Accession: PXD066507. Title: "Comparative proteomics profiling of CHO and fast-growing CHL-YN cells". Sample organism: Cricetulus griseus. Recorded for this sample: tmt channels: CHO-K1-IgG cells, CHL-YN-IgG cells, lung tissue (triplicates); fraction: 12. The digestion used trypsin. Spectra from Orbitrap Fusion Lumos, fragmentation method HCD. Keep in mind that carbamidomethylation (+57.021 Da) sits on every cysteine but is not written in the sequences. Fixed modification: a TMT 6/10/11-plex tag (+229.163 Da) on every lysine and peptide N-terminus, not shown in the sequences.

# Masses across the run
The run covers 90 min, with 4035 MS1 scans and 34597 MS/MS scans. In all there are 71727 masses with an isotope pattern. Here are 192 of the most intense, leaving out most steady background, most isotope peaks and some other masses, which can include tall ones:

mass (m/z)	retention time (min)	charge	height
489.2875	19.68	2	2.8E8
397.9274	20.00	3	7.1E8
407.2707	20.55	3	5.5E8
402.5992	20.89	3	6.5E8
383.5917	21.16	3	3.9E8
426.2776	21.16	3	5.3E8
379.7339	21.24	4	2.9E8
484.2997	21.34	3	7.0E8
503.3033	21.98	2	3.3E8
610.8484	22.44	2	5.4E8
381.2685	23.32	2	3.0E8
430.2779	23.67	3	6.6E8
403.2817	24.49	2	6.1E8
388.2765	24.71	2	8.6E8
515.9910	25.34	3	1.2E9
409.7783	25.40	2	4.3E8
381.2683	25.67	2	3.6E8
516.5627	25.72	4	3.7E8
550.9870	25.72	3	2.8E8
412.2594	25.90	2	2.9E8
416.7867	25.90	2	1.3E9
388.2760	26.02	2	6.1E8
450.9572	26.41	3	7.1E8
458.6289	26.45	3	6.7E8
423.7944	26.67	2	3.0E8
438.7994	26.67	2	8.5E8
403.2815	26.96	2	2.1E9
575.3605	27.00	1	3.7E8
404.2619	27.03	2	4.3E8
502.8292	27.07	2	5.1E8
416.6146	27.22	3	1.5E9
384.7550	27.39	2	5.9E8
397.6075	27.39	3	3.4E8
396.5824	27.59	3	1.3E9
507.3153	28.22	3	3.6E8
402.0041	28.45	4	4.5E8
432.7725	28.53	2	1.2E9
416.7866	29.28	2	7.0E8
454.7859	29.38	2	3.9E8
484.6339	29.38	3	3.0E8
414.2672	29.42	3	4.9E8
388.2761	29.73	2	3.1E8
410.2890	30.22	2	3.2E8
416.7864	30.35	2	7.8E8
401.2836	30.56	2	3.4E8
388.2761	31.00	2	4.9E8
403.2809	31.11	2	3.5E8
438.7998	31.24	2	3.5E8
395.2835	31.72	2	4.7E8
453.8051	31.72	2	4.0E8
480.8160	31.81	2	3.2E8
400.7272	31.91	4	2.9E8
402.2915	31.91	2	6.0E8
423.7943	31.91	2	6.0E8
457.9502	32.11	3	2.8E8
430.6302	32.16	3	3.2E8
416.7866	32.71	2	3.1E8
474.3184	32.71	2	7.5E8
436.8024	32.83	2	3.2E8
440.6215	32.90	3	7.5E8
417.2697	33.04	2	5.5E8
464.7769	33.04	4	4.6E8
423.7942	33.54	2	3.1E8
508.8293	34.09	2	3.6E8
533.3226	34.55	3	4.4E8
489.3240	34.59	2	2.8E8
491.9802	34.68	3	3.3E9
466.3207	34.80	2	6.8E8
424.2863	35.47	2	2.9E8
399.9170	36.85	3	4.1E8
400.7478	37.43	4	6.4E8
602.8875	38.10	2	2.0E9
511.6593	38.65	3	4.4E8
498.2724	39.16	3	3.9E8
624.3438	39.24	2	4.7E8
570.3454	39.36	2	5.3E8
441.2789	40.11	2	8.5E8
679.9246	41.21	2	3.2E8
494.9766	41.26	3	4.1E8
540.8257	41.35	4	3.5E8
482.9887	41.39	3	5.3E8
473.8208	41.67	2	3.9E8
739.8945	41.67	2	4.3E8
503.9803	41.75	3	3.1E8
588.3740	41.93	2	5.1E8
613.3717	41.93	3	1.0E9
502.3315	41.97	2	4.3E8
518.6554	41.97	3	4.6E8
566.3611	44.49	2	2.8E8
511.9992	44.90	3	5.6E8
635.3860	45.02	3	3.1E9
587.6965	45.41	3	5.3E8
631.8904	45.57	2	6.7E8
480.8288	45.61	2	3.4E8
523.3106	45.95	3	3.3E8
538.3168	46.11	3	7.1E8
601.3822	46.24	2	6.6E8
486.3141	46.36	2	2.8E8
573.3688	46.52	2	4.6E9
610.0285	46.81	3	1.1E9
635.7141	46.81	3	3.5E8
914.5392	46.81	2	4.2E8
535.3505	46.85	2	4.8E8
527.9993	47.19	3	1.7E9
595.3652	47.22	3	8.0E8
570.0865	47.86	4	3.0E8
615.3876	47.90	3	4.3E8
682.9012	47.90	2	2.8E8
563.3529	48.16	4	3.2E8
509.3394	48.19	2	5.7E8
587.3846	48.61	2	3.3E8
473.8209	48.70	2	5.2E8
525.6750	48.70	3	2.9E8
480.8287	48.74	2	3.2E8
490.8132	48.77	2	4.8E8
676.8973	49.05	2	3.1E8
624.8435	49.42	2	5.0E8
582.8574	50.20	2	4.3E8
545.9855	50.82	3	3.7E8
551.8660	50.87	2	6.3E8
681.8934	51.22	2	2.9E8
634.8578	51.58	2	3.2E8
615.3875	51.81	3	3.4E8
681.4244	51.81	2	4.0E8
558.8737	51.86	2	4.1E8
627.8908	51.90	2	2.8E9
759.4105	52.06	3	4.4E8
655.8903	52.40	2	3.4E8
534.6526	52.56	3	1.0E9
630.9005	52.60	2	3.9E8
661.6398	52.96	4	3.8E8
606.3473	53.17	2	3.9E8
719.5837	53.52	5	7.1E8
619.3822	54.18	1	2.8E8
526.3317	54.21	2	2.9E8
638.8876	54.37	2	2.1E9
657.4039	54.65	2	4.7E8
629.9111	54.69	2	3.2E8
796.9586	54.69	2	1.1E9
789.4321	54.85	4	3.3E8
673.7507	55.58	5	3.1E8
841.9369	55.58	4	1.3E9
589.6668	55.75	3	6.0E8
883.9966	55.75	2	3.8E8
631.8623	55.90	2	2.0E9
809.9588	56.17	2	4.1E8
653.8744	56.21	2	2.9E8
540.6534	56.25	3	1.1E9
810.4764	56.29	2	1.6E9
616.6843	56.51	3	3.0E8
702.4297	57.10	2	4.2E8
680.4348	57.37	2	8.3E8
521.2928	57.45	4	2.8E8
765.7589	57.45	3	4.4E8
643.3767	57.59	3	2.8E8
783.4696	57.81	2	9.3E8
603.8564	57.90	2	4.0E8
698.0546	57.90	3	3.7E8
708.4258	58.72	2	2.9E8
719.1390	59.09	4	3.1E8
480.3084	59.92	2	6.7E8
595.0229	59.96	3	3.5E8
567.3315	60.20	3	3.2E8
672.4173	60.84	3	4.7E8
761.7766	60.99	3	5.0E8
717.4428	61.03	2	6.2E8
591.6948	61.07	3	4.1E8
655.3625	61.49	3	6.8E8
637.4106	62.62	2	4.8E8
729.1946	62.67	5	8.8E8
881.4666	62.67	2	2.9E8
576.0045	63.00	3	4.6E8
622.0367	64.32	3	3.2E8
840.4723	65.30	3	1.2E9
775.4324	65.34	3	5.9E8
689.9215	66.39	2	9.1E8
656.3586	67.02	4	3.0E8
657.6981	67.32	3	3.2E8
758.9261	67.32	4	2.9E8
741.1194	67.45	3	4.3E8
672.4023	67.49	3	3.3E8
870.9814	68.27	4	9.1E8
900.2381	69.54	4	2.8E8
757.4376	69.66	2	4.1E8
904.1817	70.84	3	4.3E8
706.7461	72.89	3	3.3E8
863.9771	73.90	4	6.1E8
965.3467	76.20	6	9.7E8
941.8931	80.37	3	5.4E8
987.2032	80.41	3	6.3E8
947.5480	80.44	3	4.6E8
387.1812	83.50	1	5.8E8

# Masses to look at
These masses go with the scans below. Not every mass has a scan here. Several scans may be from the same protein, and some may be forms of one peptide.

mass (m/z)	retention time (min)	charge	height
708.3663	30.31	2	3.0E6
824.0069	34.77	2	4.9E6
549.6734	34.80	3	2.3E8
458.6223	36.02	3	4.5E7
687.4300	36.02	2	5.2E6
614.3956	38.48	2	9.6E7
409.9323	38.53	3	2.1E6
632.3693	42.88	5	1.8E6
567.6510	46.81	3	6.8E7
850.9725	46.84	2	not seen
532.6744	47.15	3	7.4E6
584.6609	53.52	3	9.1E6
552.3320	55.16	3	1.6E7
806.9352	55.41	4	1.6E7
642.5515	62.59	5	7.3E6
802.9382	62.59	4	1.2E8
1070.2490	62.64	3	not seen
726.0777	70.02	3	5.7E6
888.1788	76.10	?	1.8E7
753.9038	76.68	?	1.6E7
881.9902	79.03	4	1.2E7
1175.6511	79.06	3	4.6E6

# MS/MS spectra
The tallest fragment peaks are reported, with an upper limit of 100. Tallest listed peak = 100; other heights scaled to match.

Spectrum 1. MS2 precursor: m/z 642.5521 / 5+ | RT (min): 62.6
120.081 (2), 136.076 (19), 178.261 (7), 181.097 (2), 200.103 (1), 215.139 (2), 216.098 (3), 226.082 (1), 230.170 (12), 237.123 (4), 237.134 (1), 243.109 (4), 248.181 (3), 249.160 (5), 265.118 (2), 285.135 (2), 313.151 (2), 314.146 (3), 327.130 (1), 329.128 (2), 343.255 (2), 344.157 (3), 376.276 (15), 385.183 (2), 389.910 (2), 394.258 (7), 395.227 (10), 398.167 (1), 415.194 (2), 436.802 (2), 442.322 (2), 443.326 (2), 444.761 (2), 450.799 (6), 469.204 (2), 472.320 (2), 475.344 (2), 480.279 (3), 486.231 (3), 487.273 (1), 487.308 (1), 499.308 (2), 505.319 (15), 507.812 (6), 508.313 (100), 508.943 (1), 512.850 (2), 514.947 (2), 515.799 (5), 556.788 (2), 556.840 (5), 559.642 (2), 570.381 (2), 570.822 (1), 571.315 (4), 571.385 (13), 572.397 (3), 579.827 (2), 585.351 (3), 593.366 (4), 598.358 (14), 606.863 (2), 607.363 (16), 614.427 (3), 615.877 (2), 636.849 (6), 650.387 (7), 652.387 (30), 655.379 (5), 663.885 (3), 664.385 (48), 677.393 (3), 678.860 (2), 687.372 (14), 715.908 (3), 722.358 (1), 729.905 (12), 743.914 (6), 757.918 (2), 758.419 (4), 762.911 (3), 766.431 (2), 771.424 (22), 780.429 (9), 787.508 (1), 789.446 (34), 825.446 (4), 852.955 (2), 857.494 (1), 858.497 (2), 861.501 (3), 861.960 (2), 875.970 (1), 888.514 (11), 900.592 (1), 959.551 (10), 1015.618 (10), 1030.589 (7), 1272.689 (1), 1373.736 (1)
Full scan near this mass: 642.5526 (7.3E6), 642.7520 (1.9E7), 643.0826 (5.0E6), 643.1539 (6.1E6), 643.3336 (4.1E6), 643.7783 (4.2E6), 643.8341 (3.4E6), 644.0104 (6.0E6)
Peptide: AKELDPTNMTYITNQAAVHFEK
Est. probability: 0.99
Fragment annotation: y1 = 376.276, y2 = 505.319, y3 = 652.387, y4 = 789.446, y4^2 = 395.227, y5 = 888.514, y5^2 = 444.761, y6 = 959.551, y6^2 = 480.279, y7 = 1030.589, y7^2 = 515.799, y8^2 = 579.827, y9 = 1272.689, y9^2 = 636.849, y10 = 1373.736, y10^2 = 687.372, y11^2 = 743.914, y12^2 = 825.446, y13^2 = 875.970, b3 = 787.508, b3^2 = 394.258, b4 = 900.592, b4^2 = 450.799, b5 = 1015.618, b5^2 = 508.313, b6^2 = 556.840, b7^2 = 607.363, b8^2 = 664.385, b9^2 = 729.905, b10^2 = 780.429, b11^2 = 861.960, y2-H2O = 487.308, y8-H2O^2 = 570.822, y8-NH3^2 = 571.315, y10-NH3^2 = 678.860, b5-H2O^2 = 499.308, b7-H2O^2 = 598.358, b8-H2O^2 = 655.379, b11-H2O^2 = 852.955, int(QA) = 200.103, int(IT) = 215.139, int(TN) = 216.098, int(TY-CO) = 237.123, int(VH) = 237.134, int(NQ) = 243.109, int(TY) = 265.118, int(HF) = 285.135, int(PTN) = 313.151, int(NQA) = 314.146, int(TNQ) = 344.157, int(NQAA) = 385.183, int(TNQA) = 415.194, immonium F = 120.081, immonium Y = 136.076, intact tag = 230.170

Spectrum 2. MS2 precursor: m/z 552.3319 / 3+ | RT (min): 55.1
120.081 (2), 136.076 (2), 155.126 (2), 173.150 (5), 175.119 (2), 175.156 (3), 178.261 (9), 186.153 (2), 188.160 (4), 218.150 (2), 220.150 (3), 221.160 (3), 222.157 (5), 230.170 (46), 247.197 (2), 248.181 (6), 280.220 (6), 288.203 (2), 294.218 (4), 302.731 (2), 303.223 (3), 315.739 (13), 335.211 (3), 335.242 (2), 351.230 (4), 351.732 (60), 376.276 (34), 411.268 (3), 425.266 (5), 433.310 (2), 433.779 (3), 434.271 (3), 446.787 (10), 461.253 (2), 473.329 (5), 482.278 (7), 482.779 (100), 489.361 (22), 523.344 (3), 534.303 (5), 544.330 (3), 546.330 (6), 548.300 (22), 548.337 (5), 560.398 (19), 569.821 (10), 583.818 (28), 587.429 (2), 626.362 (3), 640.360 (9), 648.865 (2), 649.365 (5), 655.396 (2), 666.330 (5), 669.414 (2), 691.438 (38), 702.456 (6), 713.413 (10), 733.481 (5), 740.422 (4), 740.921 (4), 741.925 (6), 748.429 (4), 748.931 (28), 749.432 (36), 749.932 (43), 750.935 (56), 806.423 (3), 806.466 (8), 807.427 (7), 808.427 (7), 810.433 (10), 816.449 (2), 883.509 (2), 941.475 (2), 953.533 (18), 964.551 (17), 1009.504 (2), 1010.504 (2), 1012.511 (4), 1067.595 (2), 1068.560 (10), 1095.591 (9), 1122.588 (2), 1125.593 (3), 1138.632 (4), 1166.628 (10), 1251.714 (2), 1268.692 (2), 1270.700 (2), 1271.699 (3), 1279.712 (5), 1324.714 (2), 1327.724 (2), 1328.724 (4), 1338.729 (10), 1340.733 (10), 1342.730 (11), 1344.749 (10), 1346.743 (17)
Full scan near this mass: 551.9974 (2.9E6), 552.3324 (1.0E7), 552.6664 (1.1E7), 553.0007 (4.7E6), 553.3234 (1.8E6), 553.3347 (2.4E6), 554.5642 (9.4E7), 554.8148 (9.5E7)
Peptide: KDFDMALK
Est. probability: 0.99
Fragment annotation: y1 = 376.276, y2 = 489.361, y3 = 560.398, y4 = 691.438, y5 = 806.466, y6 = 953.533, y7 = 1068.560, b1 = 587.429, b1^2 = 294.218, b2 = 702.456, b2^2 = 351.732, b3^2 = 425.266, b4 = 964.551, b4^2 = 482.779, b5 = 1095.591, b5^2 = 548.300, b6 = 1166.628, b6^2 = 583.818, b7 = 1279.712, b7^2 = 640.360, a5 = 1067.595, a6 = 1138.632, a7 = 1251.714, parent-H2O^3 = 546.330, immonium F = 120.081, intact tag = 230.170

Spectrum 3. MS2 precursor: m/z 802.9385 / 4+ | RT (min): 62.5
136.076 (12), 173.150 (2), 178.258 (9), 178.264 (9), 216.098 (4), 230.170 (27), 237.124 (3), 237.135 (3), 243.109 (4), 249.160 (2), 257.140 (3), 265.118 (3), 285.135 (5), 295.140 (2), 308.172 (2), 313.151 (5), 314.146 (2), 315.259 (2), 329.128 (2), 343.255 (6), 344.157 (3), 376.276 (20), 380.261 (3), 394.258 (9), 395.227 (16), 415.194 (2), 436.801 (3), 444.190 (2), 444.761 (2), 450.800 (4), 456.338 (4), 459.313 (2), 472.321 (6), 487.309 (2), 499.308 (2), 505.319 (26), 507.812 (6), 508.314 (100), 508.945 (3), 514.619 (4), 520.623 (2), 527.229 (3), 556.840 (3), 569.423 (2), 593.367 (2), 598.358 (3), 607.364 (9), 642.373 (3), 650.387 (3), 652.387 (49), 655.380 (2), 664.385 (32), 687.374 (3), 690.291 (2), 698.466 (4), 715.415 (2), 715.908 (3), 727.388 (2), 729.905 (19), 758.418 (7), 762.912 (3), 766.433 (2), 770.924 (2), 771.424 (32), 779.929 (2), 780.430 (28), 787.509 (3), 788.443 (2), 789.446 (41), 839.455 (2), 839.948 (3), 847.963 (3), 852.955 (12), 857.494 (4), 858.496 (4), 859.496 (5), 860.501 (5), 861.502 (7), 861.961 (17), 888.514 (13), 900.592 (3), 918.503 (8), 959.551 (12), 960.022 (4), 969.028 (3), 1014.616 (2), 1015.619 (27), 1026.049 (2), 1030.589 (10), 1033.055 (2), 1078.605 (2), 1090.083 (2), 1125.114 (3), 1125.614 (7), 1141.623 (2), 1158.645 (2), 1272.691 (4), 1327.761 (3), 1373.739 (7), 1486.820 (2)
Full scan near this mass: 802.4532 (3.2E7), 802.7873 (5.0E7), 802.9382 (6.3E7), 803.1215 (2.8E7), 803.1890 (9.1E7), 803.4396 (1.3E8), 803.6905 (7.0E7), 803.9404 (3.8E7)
Same neutral mass as scan 1, in a different charge state and at about the same time. Shared peaks include that scan's y4^2, y5, y5^2, y6, y7, y9, y10 and y10^2.
Peptide: AKELDPTNMTYITNQAAVHFEK
Est. probability: 0.98
Fragment annotation: y1 = 376.276, y2 = 505.319, y3 = 652.387, y4 = 789.446, y4^2 = 395.227, y5 = 888.514, y5^2 = 444.761, y6 = 959.551, y7 = 1030.589, y8 = 1158.645, y9 = 1272.691, y10 = 1373.739, y10^2 = 687.374, y11 = 1486.820, b3 = 787.509, b3^2 = 394.258, b4 = 900.592, b4^2 = 450.800, b5 = 1015.619, b5^2 = 508.314, b6^2 = 556.840, b7^2 = 607.364, b8 = 1327.761, b8^2 = 664.385, b9^2 = 729.905, b10^2 = 780.430, b11^2 = 861.961, b12^2 = 918.503, b13^2 = 969.028, b14^2 = 1026.049, b15^2 = 1090.083, y2-H2O = 487.309, y8-NH3 = 1141.623, b5-H2O^2 = 499.308, b7-H2O^2 = 598.358, b8-H2O^2 = 655.380, b11-H2O^2 = 852.955, b13-H2O^2 = 960.022, int(TN) = 216.098, int(TY-CO) = 237.124, int(VH) = 237.135, int(NQ) = 243.109, int(HF-CO) = 257.140, int(TY) = 265.118, int(HF) = 285.135, int(PTN-H2O) = 295.140, int(AVH) = 308.172, int(PTN) = 313.151, int(NQA) = 314.146, int(TNQ) = 344.157, int(TNQA) = 415.194, int(PTNM) = 444.190, int(KELD) = 715.415, immonium Y = 136.076, intact tag = 230.170

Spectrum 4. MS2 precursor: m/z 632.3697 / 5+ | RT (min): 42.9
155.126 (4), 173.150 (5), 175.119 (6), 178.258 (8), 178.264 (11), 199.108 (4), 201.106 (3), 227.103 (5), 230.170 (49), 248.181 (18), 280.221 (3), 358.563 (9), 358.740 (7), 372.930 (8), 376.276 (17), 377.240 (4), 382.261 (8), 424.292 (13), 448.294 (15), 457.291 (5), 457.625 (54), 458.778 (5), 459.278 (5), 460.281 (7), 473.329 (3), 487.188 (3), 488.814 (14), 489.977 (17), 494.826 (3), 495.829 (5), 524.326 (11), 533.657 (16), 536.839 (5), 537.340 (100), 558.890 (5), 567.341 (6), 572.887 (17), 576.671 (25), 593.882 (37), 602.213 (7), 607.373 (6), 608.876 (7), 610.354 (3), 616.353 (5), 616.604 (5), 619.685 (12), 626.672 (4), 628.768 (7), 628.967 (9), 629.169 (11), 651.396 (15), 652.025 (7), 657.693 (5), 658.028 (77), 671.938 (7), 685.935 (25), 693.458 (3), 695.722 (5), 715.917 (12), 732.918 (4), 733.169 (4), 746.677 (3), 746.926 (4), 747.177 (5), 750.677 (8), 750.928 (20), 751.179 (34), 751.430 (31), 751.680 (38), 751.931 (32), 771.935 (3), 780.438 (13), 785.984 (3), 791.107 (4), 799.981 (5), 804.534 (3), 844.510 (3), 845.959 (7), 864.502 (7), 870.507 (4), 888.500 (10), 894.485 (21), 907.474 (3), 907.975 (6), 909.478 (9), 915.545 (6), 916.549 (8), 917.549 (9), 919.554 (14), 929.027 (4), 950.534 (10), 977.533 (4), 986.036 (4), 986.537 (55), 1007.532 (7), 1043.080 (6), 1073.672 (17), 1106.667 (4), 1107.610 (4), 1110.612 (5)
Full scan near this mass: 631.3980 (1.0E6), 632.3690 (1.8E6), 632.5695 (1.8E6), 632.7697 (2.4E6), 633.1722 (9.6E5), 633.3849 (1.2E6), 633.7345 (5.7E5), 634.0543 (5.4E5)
Peptide: KEAKPEPMEEDLPENKK
Est. probability: 0.99
Fragment annotation: y1 = 376.276, y3^2 = 424.292, y4^2 = 488.814, y5 = 1073.672, y5^2 = 537.340, y5^3 = 358.563, y6^2 = 593.882, y7^2 = 651.396, y8^2 = 715.917, y9^2 = 780.438, y10^2 = 845.959, y11^2 = 894.485, y13^2 = 1007.532, y14^3 = 791.107, b2^2 = 358.740, b4^2 = 572.887, b4^3 = 382.261, b6^2 = 685.935, b6^3 = 457.625, b7^3 = 489.977, b8^2 = 799.981, b8^3 = 533.657, b9^2 = 864.502, b9^3 = 576.671, b10^2 = 929.027, b10^3 = 619.685, b11^2 = 986.537, b11^3 = 658.028, b12^2 = 1043.080, b12^3 = 695.722, b11-H2O^2 = 977.533, parent-H2O^5 = 628.768, parent-NH3^5 = 628.967, int(PE-CO) = 199.108, int(PE) = 227.103, int(EPME) = 487.188, int(PMEED) = 602.213, intact tag = 230.170, parent-NH3^5 13C = 629.169

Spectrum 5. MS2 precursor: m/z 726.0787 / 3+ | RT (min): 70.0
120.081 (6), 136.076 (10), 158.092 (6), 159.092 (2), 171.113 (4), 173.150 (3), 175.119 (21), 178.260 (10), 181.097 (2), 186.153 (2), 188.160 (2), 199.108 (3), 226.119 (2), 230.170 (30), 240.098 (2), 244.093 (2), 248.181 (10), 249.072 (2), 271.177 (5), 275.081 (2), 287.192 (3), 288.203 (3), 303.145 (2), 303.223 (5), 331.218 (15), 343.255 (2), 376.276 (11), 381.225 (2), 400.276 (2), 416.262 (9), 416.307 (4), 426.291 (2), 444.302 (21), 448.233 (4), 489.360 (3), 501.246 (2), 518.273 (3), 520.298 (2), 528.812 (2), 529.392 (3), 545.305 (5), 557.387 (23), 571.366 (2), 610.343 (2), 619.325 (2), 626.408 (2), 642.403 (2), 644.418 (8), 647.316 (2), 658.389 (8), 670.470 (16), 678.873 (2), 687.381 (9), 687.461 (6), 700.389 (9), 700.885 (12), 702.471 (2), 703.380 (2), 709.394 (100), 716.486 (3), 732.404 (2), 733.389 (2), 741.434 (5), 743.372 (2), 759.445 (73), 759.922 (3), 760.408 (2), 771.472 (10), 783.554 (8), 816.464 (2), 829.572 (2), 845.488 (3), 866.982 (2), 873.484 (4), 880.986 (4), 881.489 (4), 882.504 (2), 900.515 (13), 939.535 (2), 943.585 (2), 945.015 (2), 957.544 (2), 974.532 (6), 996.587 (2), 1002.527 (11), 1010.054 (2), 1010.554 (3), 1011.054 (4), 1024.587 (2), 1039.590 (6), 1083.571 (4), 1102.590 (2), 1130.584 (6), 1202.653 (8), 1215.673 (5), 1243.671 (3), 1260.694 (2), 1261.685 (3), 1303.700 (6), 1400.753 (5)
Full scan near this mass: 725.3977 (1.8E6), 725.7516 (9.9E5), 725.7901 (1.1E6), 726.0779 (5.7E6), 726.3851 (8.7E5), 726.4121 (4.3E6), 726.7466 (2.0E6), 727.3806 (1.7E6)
Peptide: TLLSDPTYRELIEQLR
Est. probability: 0.99
Fragment annotation: y1 = 175.119, y2 = 288.203, y3 = 416.262, y4 = 545.305, y5 = 658.389, y6 = 771.472, y7 = 900.515, y8^2 = 528.812, y9^2 = 610.343, y11^2 = 709.394, b1 = 331.218, b2 = 444.302, b3 = 557.387, b4 = 644.418, b5 = 759.445, b7 = 957.544, b10^2 = 703.380, b11^2 = 759.922, b12^2 = 816.464, b13^2 = 880.986, b14^2 = 945.015, y1-NH3 = 158.092, y2-NH3 = 271.177, y7-H2O = 882.504, y8-NH3 = 1039.590, y8-NH3^2 = 520.298, y9-NH3 = 1202.653, y10-NH3 = 1303.700, y11-NH3 = 1400.753, y11-H2O^2 = 700.389, y11-NH3^2 = 700.885, b2-H2O = 426.291, b4-H2O = 626.408, b5-H2O = 741.434, b7-H2O = 939.535, b8-H2O = 1102.590, a1 = 303.223, a2 = 416.307, a3 = 529.392, int(PT-CO) = 171.113, int(PT-H2O) = 181.097, int(PT) = 199.108, int(PTYR) = 518.273, int(PTYRE) = 647.316, immonium Y = 136.076, intact tag = 230.170, b13^2 13C = 881.489

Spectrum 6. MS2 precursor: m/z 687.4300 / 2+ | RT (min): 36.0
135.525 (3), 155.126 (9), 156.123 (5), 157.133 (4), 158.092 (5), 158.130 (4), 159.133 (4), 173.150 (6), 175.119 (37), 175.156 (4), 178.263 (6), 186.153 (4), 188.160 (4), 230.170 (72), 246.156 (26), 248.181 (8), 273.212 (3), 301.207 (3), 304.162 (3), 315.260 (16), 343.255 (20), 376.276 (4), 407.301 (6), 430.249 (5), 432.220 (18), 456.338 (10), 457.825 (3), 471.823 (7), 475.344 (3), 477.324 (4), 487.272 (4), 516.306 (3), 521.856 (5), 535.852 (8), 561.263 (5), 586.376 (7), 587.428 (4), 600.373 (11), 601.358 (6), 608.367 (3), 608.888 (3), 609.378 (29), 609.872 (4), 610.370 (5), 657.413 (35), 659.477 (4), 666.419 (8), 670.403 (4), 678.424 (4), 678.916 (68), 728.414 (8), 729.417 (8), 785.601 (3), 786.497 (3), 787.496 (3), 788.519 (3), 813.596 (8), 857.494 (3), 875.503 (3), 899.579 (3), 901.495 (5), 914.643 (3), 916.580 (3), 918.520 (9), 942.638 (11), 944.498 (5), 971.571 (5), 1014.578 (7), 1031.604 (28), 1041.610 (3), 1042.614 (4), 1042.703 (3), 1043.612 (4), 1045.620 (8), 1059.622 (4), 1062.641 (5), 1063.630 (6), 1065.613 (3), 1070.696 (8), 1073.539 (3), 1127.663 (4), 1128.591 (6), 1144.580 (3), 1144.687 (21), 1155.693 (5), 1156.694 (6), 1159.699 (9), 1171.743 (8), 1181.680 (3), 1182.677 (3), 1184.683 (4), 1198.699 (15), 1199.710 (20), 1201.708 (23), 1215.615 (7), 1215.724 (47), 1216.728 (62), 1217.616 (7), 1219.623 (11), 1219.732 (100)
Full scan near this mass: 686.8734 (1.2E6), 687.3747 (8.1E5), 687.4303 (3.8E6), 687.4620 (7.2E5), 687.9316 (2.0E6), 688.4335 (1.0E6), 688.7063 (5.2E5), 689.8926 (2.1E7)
Peptide: ILKEQER
Est. probability: 0.99
Fragment annotation: y1 = 175.119, y2 = 304.162, y3 = 432.220, y4 = 561.263, y5 = 918.520, y6 = 1031.604, y6^2 = 516.306, b1 = 343.255, b2 = 456.338, b3 = 813.596, b4 = 942.638, b4^2 = 471.823, b5 = 1070.696, b5^2 = 535.852, b6^2 = 600.373, y1-NH3 = 158.092, y5-NH3 = 901.495, y6-NH3 = 1014.578, a1 = 315.260, a3 = 785.601, a4 = 914.643, a5 = 1042.703, parent-H2O^2 = 678.424, parent-NH3^2 = 678.916, intact tag = 230.170

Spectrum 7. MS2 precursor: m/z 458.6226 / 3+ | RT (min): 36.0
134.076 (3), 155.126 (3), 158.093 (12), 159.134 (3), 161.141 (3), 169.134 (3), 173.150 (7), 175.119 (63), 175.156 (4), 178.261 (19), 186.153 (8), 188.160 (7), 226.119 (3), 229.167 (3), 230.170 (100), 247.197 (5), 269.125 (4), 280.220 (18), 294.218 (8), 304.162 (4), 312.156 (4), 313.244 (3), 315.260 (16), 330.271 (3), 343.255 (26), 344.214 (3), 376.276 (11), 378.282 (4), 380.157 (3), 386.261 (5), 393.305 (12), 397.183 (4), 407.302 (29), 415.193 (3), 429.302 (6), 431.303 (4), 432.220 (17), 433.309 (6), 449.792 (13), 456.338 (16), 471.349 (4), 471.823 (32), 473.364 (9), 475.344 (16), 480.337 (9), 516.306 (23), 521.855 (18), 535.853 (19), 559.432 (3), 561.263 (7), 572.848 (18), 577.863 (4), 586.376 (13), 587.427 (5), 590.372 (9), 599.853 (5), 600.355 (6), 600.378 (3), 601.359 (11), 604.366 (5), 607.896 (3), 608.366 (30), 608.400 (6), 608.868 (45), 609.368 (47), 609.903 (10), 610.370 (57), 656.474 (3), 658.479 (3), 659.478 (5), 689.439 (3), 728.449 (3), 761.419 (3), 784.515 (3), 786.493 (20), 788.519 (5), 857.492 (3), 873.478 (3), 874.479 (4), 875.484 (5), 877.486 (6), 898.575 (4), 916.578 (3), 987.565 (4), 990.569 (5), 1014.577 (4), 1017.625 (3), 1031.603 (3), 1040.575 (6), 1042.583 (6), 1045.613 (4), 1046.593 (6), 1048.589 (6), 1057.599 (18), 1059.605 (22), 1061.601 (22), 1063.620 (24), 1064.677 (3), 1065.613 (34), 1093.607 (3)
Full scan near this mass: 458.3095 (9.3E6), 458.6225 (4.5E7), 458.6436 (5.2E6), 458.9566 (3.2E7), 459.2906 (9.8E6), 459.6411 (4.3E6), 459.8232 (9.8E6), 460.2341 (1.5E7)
Same neutral mass as scan 6, in a different charge state and at about the same time. Recurring here: scan 6's b5^2, b6^2, y1, y2, y3, y4, y6 and y6^2.
Peptide: ILKEQER
Est. probability: 0.99
Fragment annotation: y1 = 175.119, y2 = 304.162, y3 = 432.220, y4 = 561.263, y6 = 1031.603, y6^2 = 516.306, b1 = 343.255, b2 = 456.338, b3^2 = 407.302, b4^2 = 471.823, b5^2 = 535.853, b6^2 = 600.378, y1-NH3 = 158.093, y3-NH3 = 415.193, y6-NH3 = 1014.577, a1 = 315.260, int(LKEQ) = 728.449, intact tag = 230.170

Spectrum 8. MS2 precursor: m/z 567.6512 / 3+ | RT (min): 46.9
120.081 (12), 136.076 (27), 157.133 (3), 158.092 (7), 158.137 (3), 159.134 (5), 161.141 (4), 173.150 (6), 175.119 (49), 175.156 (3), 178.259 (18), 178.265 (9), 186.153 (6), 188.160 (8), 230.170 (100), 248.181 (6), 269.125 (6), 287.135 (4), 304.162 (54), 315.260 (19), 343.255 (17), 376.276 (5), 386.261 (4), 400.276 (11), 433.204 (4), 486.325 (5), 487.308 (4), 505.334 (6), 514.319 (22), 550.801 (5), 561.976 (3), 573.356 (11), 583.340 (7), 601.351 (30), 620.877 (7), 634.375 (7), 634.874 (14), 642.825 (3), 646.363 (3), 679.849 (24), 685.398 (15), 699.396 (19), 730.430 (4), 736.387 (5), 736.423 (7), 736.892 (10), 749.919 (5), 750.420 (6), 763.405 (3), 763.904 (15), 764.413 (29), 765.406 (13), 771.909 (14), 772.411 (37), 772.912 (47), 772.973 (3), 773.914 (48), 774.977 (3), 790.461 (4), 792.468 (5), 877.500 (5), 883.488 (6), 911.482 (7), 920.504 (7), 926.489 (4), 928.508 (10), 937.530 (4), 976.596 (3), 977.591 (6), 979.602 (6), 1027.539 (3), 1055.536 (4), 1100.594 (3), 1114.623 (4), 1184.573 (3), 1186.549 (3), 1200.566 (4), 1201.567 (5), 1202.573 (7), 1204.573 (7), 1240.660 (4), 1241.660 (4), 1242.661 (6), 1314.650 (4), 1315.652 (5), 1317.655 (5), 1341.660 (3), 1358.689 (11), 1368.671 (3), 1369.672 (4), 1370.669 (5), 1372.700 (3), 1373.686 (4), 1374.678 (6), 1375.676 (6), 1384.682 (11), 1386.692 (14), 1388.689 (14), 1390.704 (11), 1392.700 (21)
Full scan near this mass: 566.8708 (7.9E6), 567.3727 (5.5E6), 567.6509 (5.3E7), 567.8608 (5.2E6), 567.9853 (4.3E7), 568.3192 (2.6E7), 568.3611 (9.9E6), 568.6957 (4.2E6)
Peptide: IGNSYFKEER
Est. probability: 0.99
Fragment annotation: y1 = 175.119, y2 = 304.162, y3 = 433.204, y4 = 790.461, y5 = 937.530, y6 = 1100.594, y6^2 = 550.801, y9 = 1358.689, y9^2 = 679.849, b1 = 343.255, b2 = 400.276, b3 = 514.319, b4 = 601.351, b5 = 764.413, b6 = 911.482, b7^2 = 634.874, b8^2 = 699.396, y1-NH3 = 158.092, y2-NH3 = 287.135, y5-NH3 = 920.504, y8-NH3^2 = 642.825, y9-NH3 = 1341.660, b4-H2O = 583.340, a1 = 315.260, a3 = 486.325, a4 = 573.356, a5 = 736.423, a6 = 883.488, parent-NH3^3 = 561.976, int(FKE) = 634.375, immonium F = 120.081, immonium Y = 136.076, intact tag = 230.170

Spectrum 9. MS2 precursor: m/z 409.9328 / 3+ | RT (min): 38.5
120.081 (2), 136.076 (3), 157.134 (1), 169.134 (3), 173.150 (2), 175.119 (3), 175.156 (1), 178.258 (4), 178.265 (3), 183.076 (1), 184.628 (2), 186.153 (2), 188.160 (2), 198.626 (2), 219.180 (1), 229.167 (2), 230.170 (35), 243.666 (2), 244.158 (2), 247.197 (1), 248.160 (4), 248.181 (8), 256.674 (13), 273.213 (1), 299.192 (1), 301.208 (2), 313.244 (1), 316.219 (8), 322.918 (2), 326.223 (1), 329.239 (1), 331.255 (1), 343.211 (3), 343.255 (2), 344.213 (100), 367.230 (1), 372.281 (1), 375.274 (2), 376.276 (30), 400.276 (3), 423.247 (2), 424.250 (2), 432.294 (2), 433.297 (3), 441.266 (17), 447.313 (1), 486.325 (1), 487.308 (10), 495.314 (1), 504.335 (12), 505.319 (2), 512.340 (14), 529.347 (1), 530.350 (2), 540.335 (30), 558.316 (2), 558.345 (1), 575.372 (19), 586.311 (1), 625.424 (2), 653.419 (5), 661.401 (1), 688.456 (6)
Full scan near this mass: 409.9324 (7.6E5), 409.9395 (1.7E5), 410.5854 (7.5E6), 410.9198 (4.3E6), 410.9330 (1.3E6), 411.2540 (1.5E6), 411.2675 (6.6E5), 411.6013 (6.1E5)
Peptide: NPVIAQK
Est. probability: 0.99
Fragment annotation: y1 = 376.276, y2 = 504.335, y3 = 575.372, y4 = 688.456, b1 = 344.213, b2 = 441.266, b3 = 540.335, b4 = 653.419, y2-H2O = 486.325, y2-NH3 = 487.308, y2-NH3^2 = 244.158, y3-NH3 = 558.345, a1 = 316.219, a3 = 512.340, a4 = 625.424, intact tag = 230.170

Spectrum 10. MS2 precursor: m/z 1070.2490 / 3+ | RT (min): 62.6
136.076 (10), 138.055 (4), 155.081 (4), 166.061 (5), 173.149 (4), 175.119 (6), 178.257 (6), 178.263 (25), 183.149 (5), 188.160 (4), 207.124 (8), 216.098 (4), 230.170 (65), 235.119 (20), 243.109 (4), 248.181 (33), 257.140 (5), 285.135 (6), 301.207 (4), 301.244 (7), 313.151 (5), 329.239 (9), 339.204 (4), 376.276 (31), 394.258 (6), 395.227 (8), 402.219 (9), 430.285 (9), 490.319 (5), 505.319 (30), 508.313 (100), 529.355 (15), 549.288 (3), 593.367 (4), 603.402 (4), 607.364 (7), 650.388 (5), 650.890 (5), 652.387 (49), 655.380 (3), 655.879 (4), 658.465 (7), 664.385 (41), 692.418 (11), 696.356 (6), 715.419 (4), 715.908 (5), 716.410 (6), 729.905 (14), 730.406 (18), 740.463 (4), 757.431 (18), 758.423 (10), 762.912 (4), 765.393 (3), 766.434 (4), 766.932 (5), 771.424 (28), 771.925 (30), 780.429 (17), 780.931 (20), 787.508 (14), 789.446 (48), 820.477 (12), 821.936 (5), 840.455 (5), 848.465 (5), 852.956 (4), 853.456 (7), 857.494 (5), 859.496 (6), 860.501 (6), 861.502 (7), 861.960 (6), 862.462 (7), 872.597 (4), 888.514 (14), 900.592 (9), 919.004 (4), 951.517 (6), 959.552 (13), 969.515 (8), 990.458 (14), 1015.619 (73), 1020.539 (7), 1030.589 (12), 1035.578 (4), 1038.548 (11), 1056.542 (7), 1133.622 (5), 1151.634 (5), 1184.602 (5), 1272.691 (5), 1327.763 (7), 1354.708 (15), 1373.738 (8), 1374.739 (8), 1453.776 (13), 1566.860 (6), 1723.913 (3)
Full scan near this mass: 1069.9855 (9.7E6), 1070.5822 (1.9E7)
Same neutral mass as scan 3, at another charge and at about the same time. The peaks in common include that scan's y3, y4, y4^2, y5, y6, y7, y9 and y10.
Peptide: AKELDPTNMTYITNQAAVHFEK
Est. probability: 0.99
Fragment annotation: y1 = 376.276, y2 = 505.319, y3 = 652.387, y4 = 789.446, y4^2 = 395.227, y5 = 888.514, y6 = 959.552, y7 = 1030.589, y9 = 1272.691, y10 = 1373.738, b1 = 301.207, b2 = 658.465, b3 = 787.508, b3^2 = 394.258, b4 = 900.592, b5 = 1015.619, b5^2 = 508.313, b7^2 = 607.364, b8 = 1327.763, b8^2 = 664.385, b9^2 = 729.905, b10^2 = 780.429, b11^2 = 861.960, b8-H2O^2 = 655.380, b11-H2O^2 = 852.956, b11-NH3^2 = 853.456, a4 = 872.597, int(TN) = 216.098, int(NQ) = 243.109, int(HF-CO) = 257.140, int(HF) = 285.135, int(PTN) = 313.151, int(KELD) = 715.419, immonium Y = 136.076, intact tag = 230.170, b8-H2O^2 13C = 655.879, b9^2 13C = 730.406, b10^2 13C = 780.931, b11^2 13C = 862.462, y10 13C = 1374.739
Likely also present: GDFFPPERPQQLPHGLGGIGMGLGPGGQPIDANHLNK [z=4] - b2 = 402.219, y2 = 490.319, b3 = 549.288, y3 = 603.402, b4 = 696.356, y4 = 740.463

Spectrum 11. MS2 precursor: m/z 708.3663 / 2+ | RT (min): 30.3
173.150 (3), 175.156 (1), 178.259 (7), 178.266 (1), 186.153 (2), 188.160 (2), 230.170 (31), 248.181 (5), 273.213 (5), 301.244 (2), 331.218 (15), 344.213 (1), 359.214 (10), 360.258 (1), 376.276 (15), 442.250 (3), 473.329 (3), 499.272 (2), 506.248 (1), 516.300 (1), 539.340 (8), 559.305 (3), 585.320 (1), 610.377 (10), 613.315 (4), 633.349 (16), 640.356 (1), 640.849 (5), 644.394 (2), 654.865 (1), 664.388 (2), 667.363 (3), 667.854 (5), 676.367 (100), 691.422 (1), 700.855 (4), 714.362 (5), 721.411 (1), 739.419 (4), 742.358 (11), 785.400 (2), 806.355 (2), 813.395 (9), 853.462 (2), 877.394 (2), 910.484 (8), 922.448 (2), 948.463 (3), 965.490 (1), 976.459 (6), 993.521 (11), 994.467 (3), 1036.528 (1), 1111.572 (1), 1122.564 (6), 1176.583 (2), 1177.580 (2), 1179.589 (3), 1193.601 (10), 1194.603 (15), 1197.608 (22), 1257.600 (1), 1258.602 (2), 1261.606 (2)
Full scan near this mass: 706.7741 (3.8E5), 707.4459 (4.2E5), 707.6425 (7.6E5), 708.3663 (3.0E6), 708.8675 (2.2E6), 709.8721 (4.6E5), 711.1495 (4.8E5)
Peptide: EM[+15.9949]GNEAYK
Est. probability: 0.99
Fragment annotation: y1 = 376.276, y2 = 539.340, y3 = 610.377, y4 = 739.419, y5 = 853.462, y6 = 910.484, b1 = 359.214, b2 = 506.248, b5 = 806.355, b6 = 877.394, y4-H2O = 721.411, y7-CH4SO = 993.521, b2-CH4SO = 442.250, b3-CH4SO = 499.272, b4-CH4SO = 613.315, b5-CH4SO = 742.358, b6-CH4SO = 813.395, b7-CH4SO = 976.459, a1 = 331.218, parent-CH4SO^2 = 676.367, intact tag = 230.170

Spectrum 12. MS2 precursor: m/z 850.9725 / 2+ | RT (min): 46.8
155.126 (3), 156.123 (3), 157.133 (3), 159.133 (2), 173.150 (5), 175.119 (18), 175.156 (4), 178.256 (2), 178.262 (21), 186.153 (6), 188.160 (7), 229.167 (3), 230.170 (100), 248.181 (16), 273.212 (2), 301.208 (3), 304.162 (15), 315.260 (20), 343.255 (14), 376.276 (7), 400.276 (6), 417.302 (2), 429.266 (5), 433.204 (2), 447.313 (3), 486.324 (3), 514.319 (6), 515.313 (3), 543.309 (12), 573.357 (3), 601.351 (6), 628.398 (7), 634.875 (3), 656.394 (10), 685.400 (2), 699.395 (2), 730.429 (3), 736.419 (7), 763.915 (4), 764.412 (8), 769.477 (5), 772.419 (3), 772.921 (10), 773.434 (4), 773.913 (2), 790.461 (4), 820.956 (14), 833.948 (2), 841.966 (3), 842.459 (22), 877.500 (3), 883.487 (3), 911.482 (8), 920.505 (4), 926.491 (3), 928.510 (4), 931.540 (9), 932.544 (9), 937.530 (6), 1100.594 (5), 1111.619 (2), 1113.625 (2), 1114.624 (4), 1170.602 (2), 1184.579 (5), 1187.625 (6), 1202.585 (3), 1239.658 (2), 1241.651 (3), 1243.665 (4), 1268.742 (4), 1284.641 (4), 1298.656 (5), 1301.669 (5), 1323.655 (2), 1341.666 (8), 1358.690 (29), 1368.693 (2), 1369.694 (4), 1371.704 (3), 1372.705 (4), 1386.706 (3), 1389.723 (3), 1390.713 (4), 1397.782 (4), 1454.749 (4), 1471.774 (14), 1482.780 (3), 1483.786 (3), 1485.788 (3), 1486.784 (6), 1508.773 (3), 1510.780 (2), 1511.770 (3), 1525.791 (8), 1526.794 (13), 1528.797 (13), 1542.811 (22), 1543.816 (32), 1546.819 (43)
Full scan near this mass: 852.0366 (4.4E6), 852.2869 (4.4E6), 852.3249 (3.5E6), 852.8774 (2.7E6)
The same neutral mass as scan 8, in a different charge state and at about the same time. Recurring here: that scan's b8^2, y1, y2, y3, y4, y5, y6 and y9.
Peptide: IGNSYFKEER
Est. probability: 0.99
Fragment annotation: y1 = 175.119, y2 = 304.162, y3 = 433.204, y4 = 790.461, y5 = 937.530, y6 = 1100.594, y7 = 1187.625, y8 = 1301.669, y9 = 1358.690, b1 = 343.255, b2 = 400.276, b3 = 514.319, b4 = 601.351, b5 = 764.412, b6 = 911.482, b7 = 1268.742, b7^2 = 634.875, b8 = 1397.782, b8^2 = 699.395, b9^2 = 763.915, y4-NH3 = 773.434, y5-NH3 = 920.505, y7-NH3 = 1170.602, y8-NH3 = 1284.641, y9-NH3 = 1341.666, a1 = 315.260, a3 = 486.324, a4 = 573.357, a5 = 736.419, a6 = 883.487, parent-H2O^2 = 841.966, parent-NH3^2 = 842.459, intact tag = 230.170

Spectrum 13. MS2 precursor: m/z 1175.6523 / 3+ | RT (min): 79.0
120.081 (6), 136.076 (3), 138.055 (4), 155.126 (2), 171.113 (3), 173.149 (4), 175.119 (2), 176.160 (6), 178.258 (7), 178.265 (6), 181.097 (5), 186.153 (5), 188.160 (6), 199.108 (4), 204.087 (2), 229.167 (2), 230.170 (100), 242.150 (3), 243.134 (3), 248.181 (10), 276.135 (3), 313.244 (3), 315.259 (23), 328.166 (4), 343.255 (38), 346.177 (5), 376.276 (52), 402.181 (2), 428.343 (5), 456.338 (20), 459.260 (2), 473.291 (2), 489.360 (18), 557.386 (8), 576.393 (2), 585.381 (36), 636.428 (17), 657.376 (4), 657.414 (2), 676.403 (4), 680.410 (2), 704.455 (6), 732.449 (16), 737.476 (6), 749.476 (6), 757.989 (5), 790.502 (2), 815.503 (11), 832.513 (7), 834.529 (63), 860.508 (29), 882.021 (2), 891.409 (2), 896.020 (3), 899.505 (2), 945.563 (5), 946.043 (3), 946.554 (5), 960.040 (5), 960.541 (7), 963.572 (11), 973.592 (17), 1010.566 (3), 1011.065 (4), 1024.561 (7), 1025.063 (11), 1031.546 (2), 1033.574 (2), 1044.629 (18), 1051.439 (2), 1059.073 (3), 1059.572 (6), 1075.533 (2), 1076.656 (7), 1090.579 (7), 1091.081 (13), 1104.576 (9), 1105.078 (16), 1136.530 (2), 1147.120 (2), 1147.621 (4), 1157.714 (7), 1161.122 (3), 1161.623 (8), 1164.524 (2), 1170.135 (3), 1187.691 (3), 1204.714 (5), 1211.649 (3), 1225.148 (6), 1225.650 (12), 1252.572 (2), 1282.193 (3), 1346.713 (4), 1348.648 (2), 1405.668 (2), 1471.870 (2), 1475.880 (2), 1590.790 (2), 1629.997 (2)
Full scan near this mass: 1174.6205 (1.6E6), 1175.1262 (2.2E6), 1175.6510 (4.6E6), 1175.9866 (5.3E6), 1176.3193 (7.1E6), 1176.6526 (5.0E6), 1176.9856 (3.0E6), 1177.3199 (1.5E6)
Peptide: LLEFQLALKDCEECIQLEPTFIK
Est. probability: 0.99
Fragment annotation: y1 = 376.276, y2 = 489.360, y3 = 636.428, y4 = 737.476, y5 = 834.529, y6 = 963.572, y7 = 1076.656, y8 = 1204.714, b1 = 343.255, b2 = 456.338, b3 = 585.381, b4 = 732.449, b5 = 860.508, b6 = 973.592, b7 = 1044.629, b8 = 1157.714, b9^2 = 757.989, b10 = 1629.997, b10^2 = 815.503, b12^2 = 960.040, b13^2 = 1024.561, b14^2 = 1104.576, b15^2 = 1161.122, b16^2 = 1225.148, y6-H2O = 945.563, y6-NH3 = 946.554, y8-NH3 = 1187.691, b9-NH3^2 = 749.476, a1 = 315.259, a2 = 428.343, a3 = 557.386, a4 = 704.455, a5 = 832.513, int(PT-CO) = 171.113, int(PT-H2O) = 181.097, int(PT) = 199.108, int(QL) = 242.150, int(LE) = 243.134, int(FQ) = 276.135, int(PTF-H2O) = 328.166, int(PTF) = 346.177, int(CIQ) = 402.181, int(PTFI) = 459.260, int(KD) = 473.291, int(ALKD) = 657.414, immonium F = 120.081, intact tag = 230.170, b12^2 13C = 960.541, b13^2 13C = 1025.063, b14^2 13C = 1105.078, b15^2 13C = 1161.623, b16^2 13C = 1225.650

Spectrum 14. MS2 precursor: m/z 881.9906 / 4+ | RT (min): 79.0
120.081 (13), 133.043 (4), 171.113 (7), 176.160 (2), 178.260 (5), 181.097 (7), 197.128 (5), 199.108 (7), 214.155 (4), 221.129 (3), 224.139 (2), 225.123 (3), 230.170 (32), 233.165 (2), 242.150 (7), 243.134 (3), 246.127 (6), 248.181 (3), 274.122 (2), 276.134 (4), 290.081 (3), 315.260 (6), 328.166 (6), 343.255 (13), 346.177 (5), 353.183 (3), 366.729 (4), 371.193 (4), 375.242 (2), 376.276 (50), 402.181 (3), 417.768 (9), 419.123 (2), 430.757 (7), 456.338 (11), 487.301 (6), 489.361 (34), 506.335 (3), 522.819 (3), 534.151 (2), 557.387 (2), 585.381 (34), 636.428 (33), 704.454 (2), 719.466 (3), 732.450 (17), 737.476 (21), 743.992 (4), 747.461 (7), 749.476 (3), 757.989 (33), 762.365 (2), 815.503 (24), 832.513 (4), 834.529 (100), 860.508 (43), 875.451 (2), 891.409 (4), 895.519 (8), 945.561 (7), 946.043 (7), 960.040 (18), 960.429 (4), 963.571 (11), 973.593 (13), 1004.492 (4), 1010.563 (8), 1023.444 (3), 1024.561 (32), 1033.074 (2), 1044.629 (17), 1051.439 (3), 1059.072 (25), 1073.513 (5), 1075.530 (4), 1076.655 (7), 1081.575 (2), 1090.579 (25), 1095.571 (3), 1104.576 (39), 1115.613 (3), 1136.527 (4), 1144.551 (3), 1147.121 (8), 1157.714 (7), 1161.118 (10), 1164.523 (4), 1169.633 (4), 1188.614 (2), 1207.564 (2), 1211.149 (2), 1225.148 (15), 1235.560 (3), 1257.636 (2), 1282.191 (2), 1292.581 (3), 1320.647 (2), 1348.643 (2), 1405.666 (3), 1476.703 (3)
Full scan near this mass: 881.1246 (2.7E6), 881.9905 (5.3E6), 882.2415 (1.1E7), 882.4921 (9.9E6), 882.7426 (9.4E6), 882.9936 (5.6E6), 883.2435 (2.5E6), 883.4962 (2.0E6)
Same neutral mass as scan 13, at another charge and at about the same time. Shared peaks include scan 13's b16^2, y1, y2, y3, y4, y5, y6 and y7.
Peptide: LLEFQLALKDCEECIQLEPTFIK
Est. probability: 0.99
Fragment annotation: y1 = 376.276, y2 = 489.361, y3 = 636.428, y4 = 737.476, y5 = 834.529, y5^2 = 417.768, y6 = 963.571, y7 = 1076.655, b1 = 343.255, b2 = 456.338, b3 = 585.381, b4 = 732.450, b5 = 860.508, b6 = 973.593, b7 = 1044.629, b8 = 1157.714, b9^2 = 757.989, b10^2 = 815.503, b11^2 = 895.519, b12^2 = 960.040, b13^2 = 1024.561, b14^2 = 1104.576, b15^2 = 1161.118, b16^2 = 1225.148, y4-H2O = 719.466, y6-H2O = 945.561, b9-NH3^2 = 749.476, b14-H2O^2 = 1095.571, a1 = 315.260, a3 = 557.387, a4 = 704.454, a5 = 832.513, int(PT-CO) = 171.113, int(PT-H2O) = 181.097, int(PT) = 199.108, int(QL-CO) = 214.155, int(LE-H2O) = 225.123, int(QL) = 242.150, int(LE) = 243.134, int(CI-CO) = 246.127, int(CI) = 274.122, int(FQ) = 276.134, int(CE) = 290.081, int(PTF-H2O) = 328.166, int(PTF) = 346.177, int(QLE-H2O) = 353.183, int(QLE) = 371.193, int(CIQ) = 402.181, int(CEE) = 419.123, int(DCEE) = 534.151, int(KDCE) = 762.365, immonium F = 120.081, immonium C(cam) = 133.043, intact tag = 230.170

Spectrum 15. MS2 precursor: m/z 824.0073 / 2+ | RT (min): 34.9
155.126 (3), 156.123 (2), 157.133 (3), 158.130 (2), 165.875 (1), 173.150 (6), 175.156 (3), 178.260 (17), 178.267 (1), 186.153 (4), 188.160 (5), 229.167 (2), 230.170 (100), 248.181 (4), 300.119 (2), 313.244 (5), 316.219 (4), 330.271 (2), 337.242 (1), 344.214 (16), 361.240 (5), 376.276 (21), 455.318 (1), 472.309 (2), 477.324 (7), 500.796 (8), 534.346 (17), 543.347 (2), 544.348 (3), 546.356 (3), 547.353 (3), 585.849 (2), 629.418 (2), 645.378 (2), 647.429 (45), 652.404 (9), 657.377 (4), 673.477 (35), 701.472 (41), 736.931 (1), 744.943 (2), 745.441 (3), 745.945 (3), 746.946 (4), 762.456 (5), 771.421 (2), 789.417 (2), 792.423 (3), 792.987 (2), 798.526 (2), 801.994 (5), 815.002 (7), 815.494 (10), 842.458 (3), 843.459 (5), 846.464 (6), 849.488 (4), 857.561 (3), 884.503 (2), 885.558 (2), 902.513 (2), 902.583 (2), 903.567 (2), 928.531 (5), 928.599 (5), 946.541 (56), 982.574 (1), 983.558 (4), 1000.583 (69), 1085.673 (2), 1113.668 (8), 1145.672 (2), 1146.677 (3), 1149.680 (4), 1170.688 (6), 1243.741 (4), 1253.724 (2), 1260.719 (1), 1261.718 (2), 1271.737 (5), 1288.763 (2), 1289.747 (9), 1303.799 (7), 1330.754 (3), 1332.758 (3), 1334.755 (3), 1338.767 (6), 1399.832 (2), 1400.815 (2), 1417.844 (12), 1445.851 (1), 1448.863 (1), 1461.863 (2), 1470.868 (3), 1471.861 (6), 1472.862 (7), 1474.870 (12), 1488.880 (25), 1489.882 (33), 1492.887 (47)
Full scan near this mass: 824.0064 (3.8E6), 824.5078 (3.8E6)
Peptide: NKPSDLGTK
Est. probability: 0.99
Fragment annotation: y1 = 376.276, y2 = 477.324, y3 = 534.346, y4 = 647.429, y5 = 762.456, y6 = 849.488, y7 = 946.541, y8 = 1303.799, y8^2 = 652.404, b1 = 344.214, b2 = 701.472, b3 = 798.526, b4 = 885.558, b5 = 1000.583, b5^2 = 500.796, b6 = 1113.668, b7 = 1170.688, b7^2 = 585.849, b8 = 1271.737, y4-H2O = 629.418, y7-H2O = 928.531, b5-H2O = 982.574, b5-NH3 = 983.558, b8-H2O = 1253.724, a1 = 316.219, a2 = 673.477, a4 = 857.561, a6 = 1085.673, a8 = 1243.741, parent-H2O^2 = 815.002, parent-NH3^2 = 815.494, int(PSD) = 300.119, int(KP) = 455.318, int(KPSD) = 657.377, intact tag = 230.170

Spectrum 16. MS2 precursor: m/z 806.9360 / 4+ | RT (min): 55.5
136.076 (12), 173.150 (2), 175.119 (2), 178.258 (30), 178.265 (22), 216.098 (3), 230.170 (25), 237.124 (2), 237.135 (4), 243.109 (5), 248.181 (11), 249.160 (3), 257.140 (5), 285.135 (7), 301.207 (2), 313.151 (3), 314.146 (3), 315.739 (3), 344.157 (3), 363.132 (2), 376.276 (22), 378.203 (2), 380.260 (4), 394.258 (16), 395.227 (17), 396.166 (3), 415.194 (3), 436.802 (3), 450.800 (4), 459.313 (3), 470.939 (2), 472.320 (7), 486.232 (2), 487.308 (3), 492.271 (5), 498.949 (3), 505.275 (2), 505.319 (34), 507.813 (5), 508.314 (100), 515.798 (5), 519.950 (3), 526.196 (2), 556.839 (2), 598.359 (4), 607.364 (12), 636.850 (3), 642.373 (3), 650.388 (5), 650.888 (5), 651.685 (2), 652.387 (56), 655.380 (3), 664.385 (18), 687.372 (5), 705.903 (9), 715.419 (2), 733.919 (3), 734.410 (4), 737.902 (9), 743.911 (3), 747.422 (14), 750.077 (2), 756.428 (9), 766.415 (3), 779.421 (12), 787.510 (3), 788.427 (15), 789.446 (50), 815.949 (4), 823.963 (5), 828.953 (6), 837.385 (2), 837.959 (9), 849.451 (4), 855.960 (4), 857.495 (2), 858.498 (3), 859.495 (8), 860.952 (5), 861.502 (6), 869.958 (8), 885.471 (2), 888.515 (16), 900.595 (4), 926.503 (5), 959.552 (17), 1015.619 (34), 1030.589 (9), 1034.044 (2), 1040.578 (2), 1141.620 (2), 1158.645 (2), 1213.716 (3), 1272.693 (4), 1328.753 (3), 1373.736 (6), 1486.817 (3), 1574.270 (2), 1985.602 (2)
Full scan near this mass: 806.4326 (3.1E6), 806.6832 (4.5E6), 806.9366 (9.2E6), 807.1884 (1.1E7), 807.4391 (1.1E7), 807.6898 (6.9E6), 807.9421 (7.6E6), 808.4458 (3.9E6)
Compared with scan 10, the neutral mass is about 15.99 Da heavier. Shared peaks include scan 10's y3, y4, y4^2, y5, y6, y7, y9 and y10. Shifted by that mass, divided by the ion's charge: that scan's b9^2 to 737.902, b10^2 to 788.427, b11^2 to 869.958.
Peptide: AKELDPTNM[+15.9949]TYITNQAAVHFEK
Est. probability: 0.99
Fragment annotation: y1 = 376.276, y2 = 505.319, y3 = 652.387, y4 = 789.446, y4^2 = 395.227, y5 = 888.515, y6 = 959.552, y7 = 1030.589, y7^2 = 515.798, y8 = 1158.645, y9 = 1272.693, y9^2 = 636.850, y10 = 1373.736, y10^2 = 687.372, y11 = 1486.817, y11^2 = 743.911, b1 = 301.207, b3 = 787.510, b3^2 = 394.258, b4 = 900.595, b4^2 = 450.800, b5 = 1015.619, b5^2 = 508.314, b6^2 = 556.839, b7 = 1213.716, b7^2 = 607.364, b8^2 = 664.385, b9^2 = 737.902, b10^2 = 788.427, b11^2 = 869.958, b12^2 = 926.503, b14^2 = 1034.044, y2-H2O = 487.308, y8-NH3 = 1141.620, b7-H2O^2 = 598.359, b8-H2O^2 = 655.380, b10-H2O^2 = 779.421, b11-H2O^2 = 860.952, int(TN) = 216.098, int(VH) = 237.135, int(NQ) = 243.109, int(HF-CO) = 257.140, int(HF) = 285.135, int(PTN) = 313.151, int(NQA) = 314.146, int(TNQ) = 344.157, int(TNM[+15.9949]) = 363.132, int(TYI) = 378.203, int(TNQA) = 415.194, int(NM[+15.9949]TY) = 526.196, int(KELD) = 715.419, immonium Y = 136.076, intact tag = 230.170

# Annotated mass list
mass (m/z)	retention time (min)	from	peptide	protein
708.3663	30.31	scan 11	EM[+15.9949]GNEAYK	STIP1
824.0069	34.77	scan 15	NKPSDLGTK	STIP1
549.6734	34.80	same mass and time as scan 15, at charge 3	NKPSDLGTK	STIP1
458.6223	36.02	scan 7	ILKEQER	STIP1
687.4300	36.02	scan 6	ILKEQER	STIP1
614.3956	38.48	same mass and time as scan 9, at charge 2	NPVIAQK	STIP1
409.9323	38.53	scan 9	NPVIAQK	STIP1
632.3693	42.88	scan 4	KEAKPEPMEEDLPENKK	STIP1
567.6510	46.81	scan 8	IGNSYFKEER	STIP1
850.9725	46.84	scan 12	IGNSYFKEER	STIP1
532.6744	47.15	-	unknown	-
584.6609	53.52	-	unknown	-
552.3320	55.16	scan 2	KDFDMALK	STIP1
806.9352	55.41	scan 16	AKELDPTNM[+15.9949]TYITNQAAVHFEK	STIP1
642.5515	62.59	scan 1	AKELDPTNMTYITNQAAVHFEK	STIP1
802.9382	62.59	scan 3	AKELDPTNMTYITNQAAVHFEK	STIP1
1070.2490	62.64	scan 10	AKELDPTNMTYITNQAAVHFEK	STIP1
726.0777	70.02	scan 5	TLLSDPTYRELIEQLR	STIP1
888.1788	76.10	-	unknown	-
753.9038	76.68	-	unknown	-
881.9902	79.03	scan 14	LLEFQLALKDCEECIQLEPTFIK	STIP1
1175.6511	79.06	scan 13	LLEFQLALKDCEECIQLEPTFIK	STIP1

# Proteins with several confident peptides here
- Scans 1, 2, 3, 4, 5, 6, 7, 8, 9, 10, 11, 12, 13, 14, 15 and 16: 10 peptides of Stress-induced-phosphoprotein 1 (STIP1, O54981). These scans cover residues 145-169, 207-223, 230-237, 239-246, 251-272, 306-315, 345-351, 407-429 and 524-530 of its 543 residues.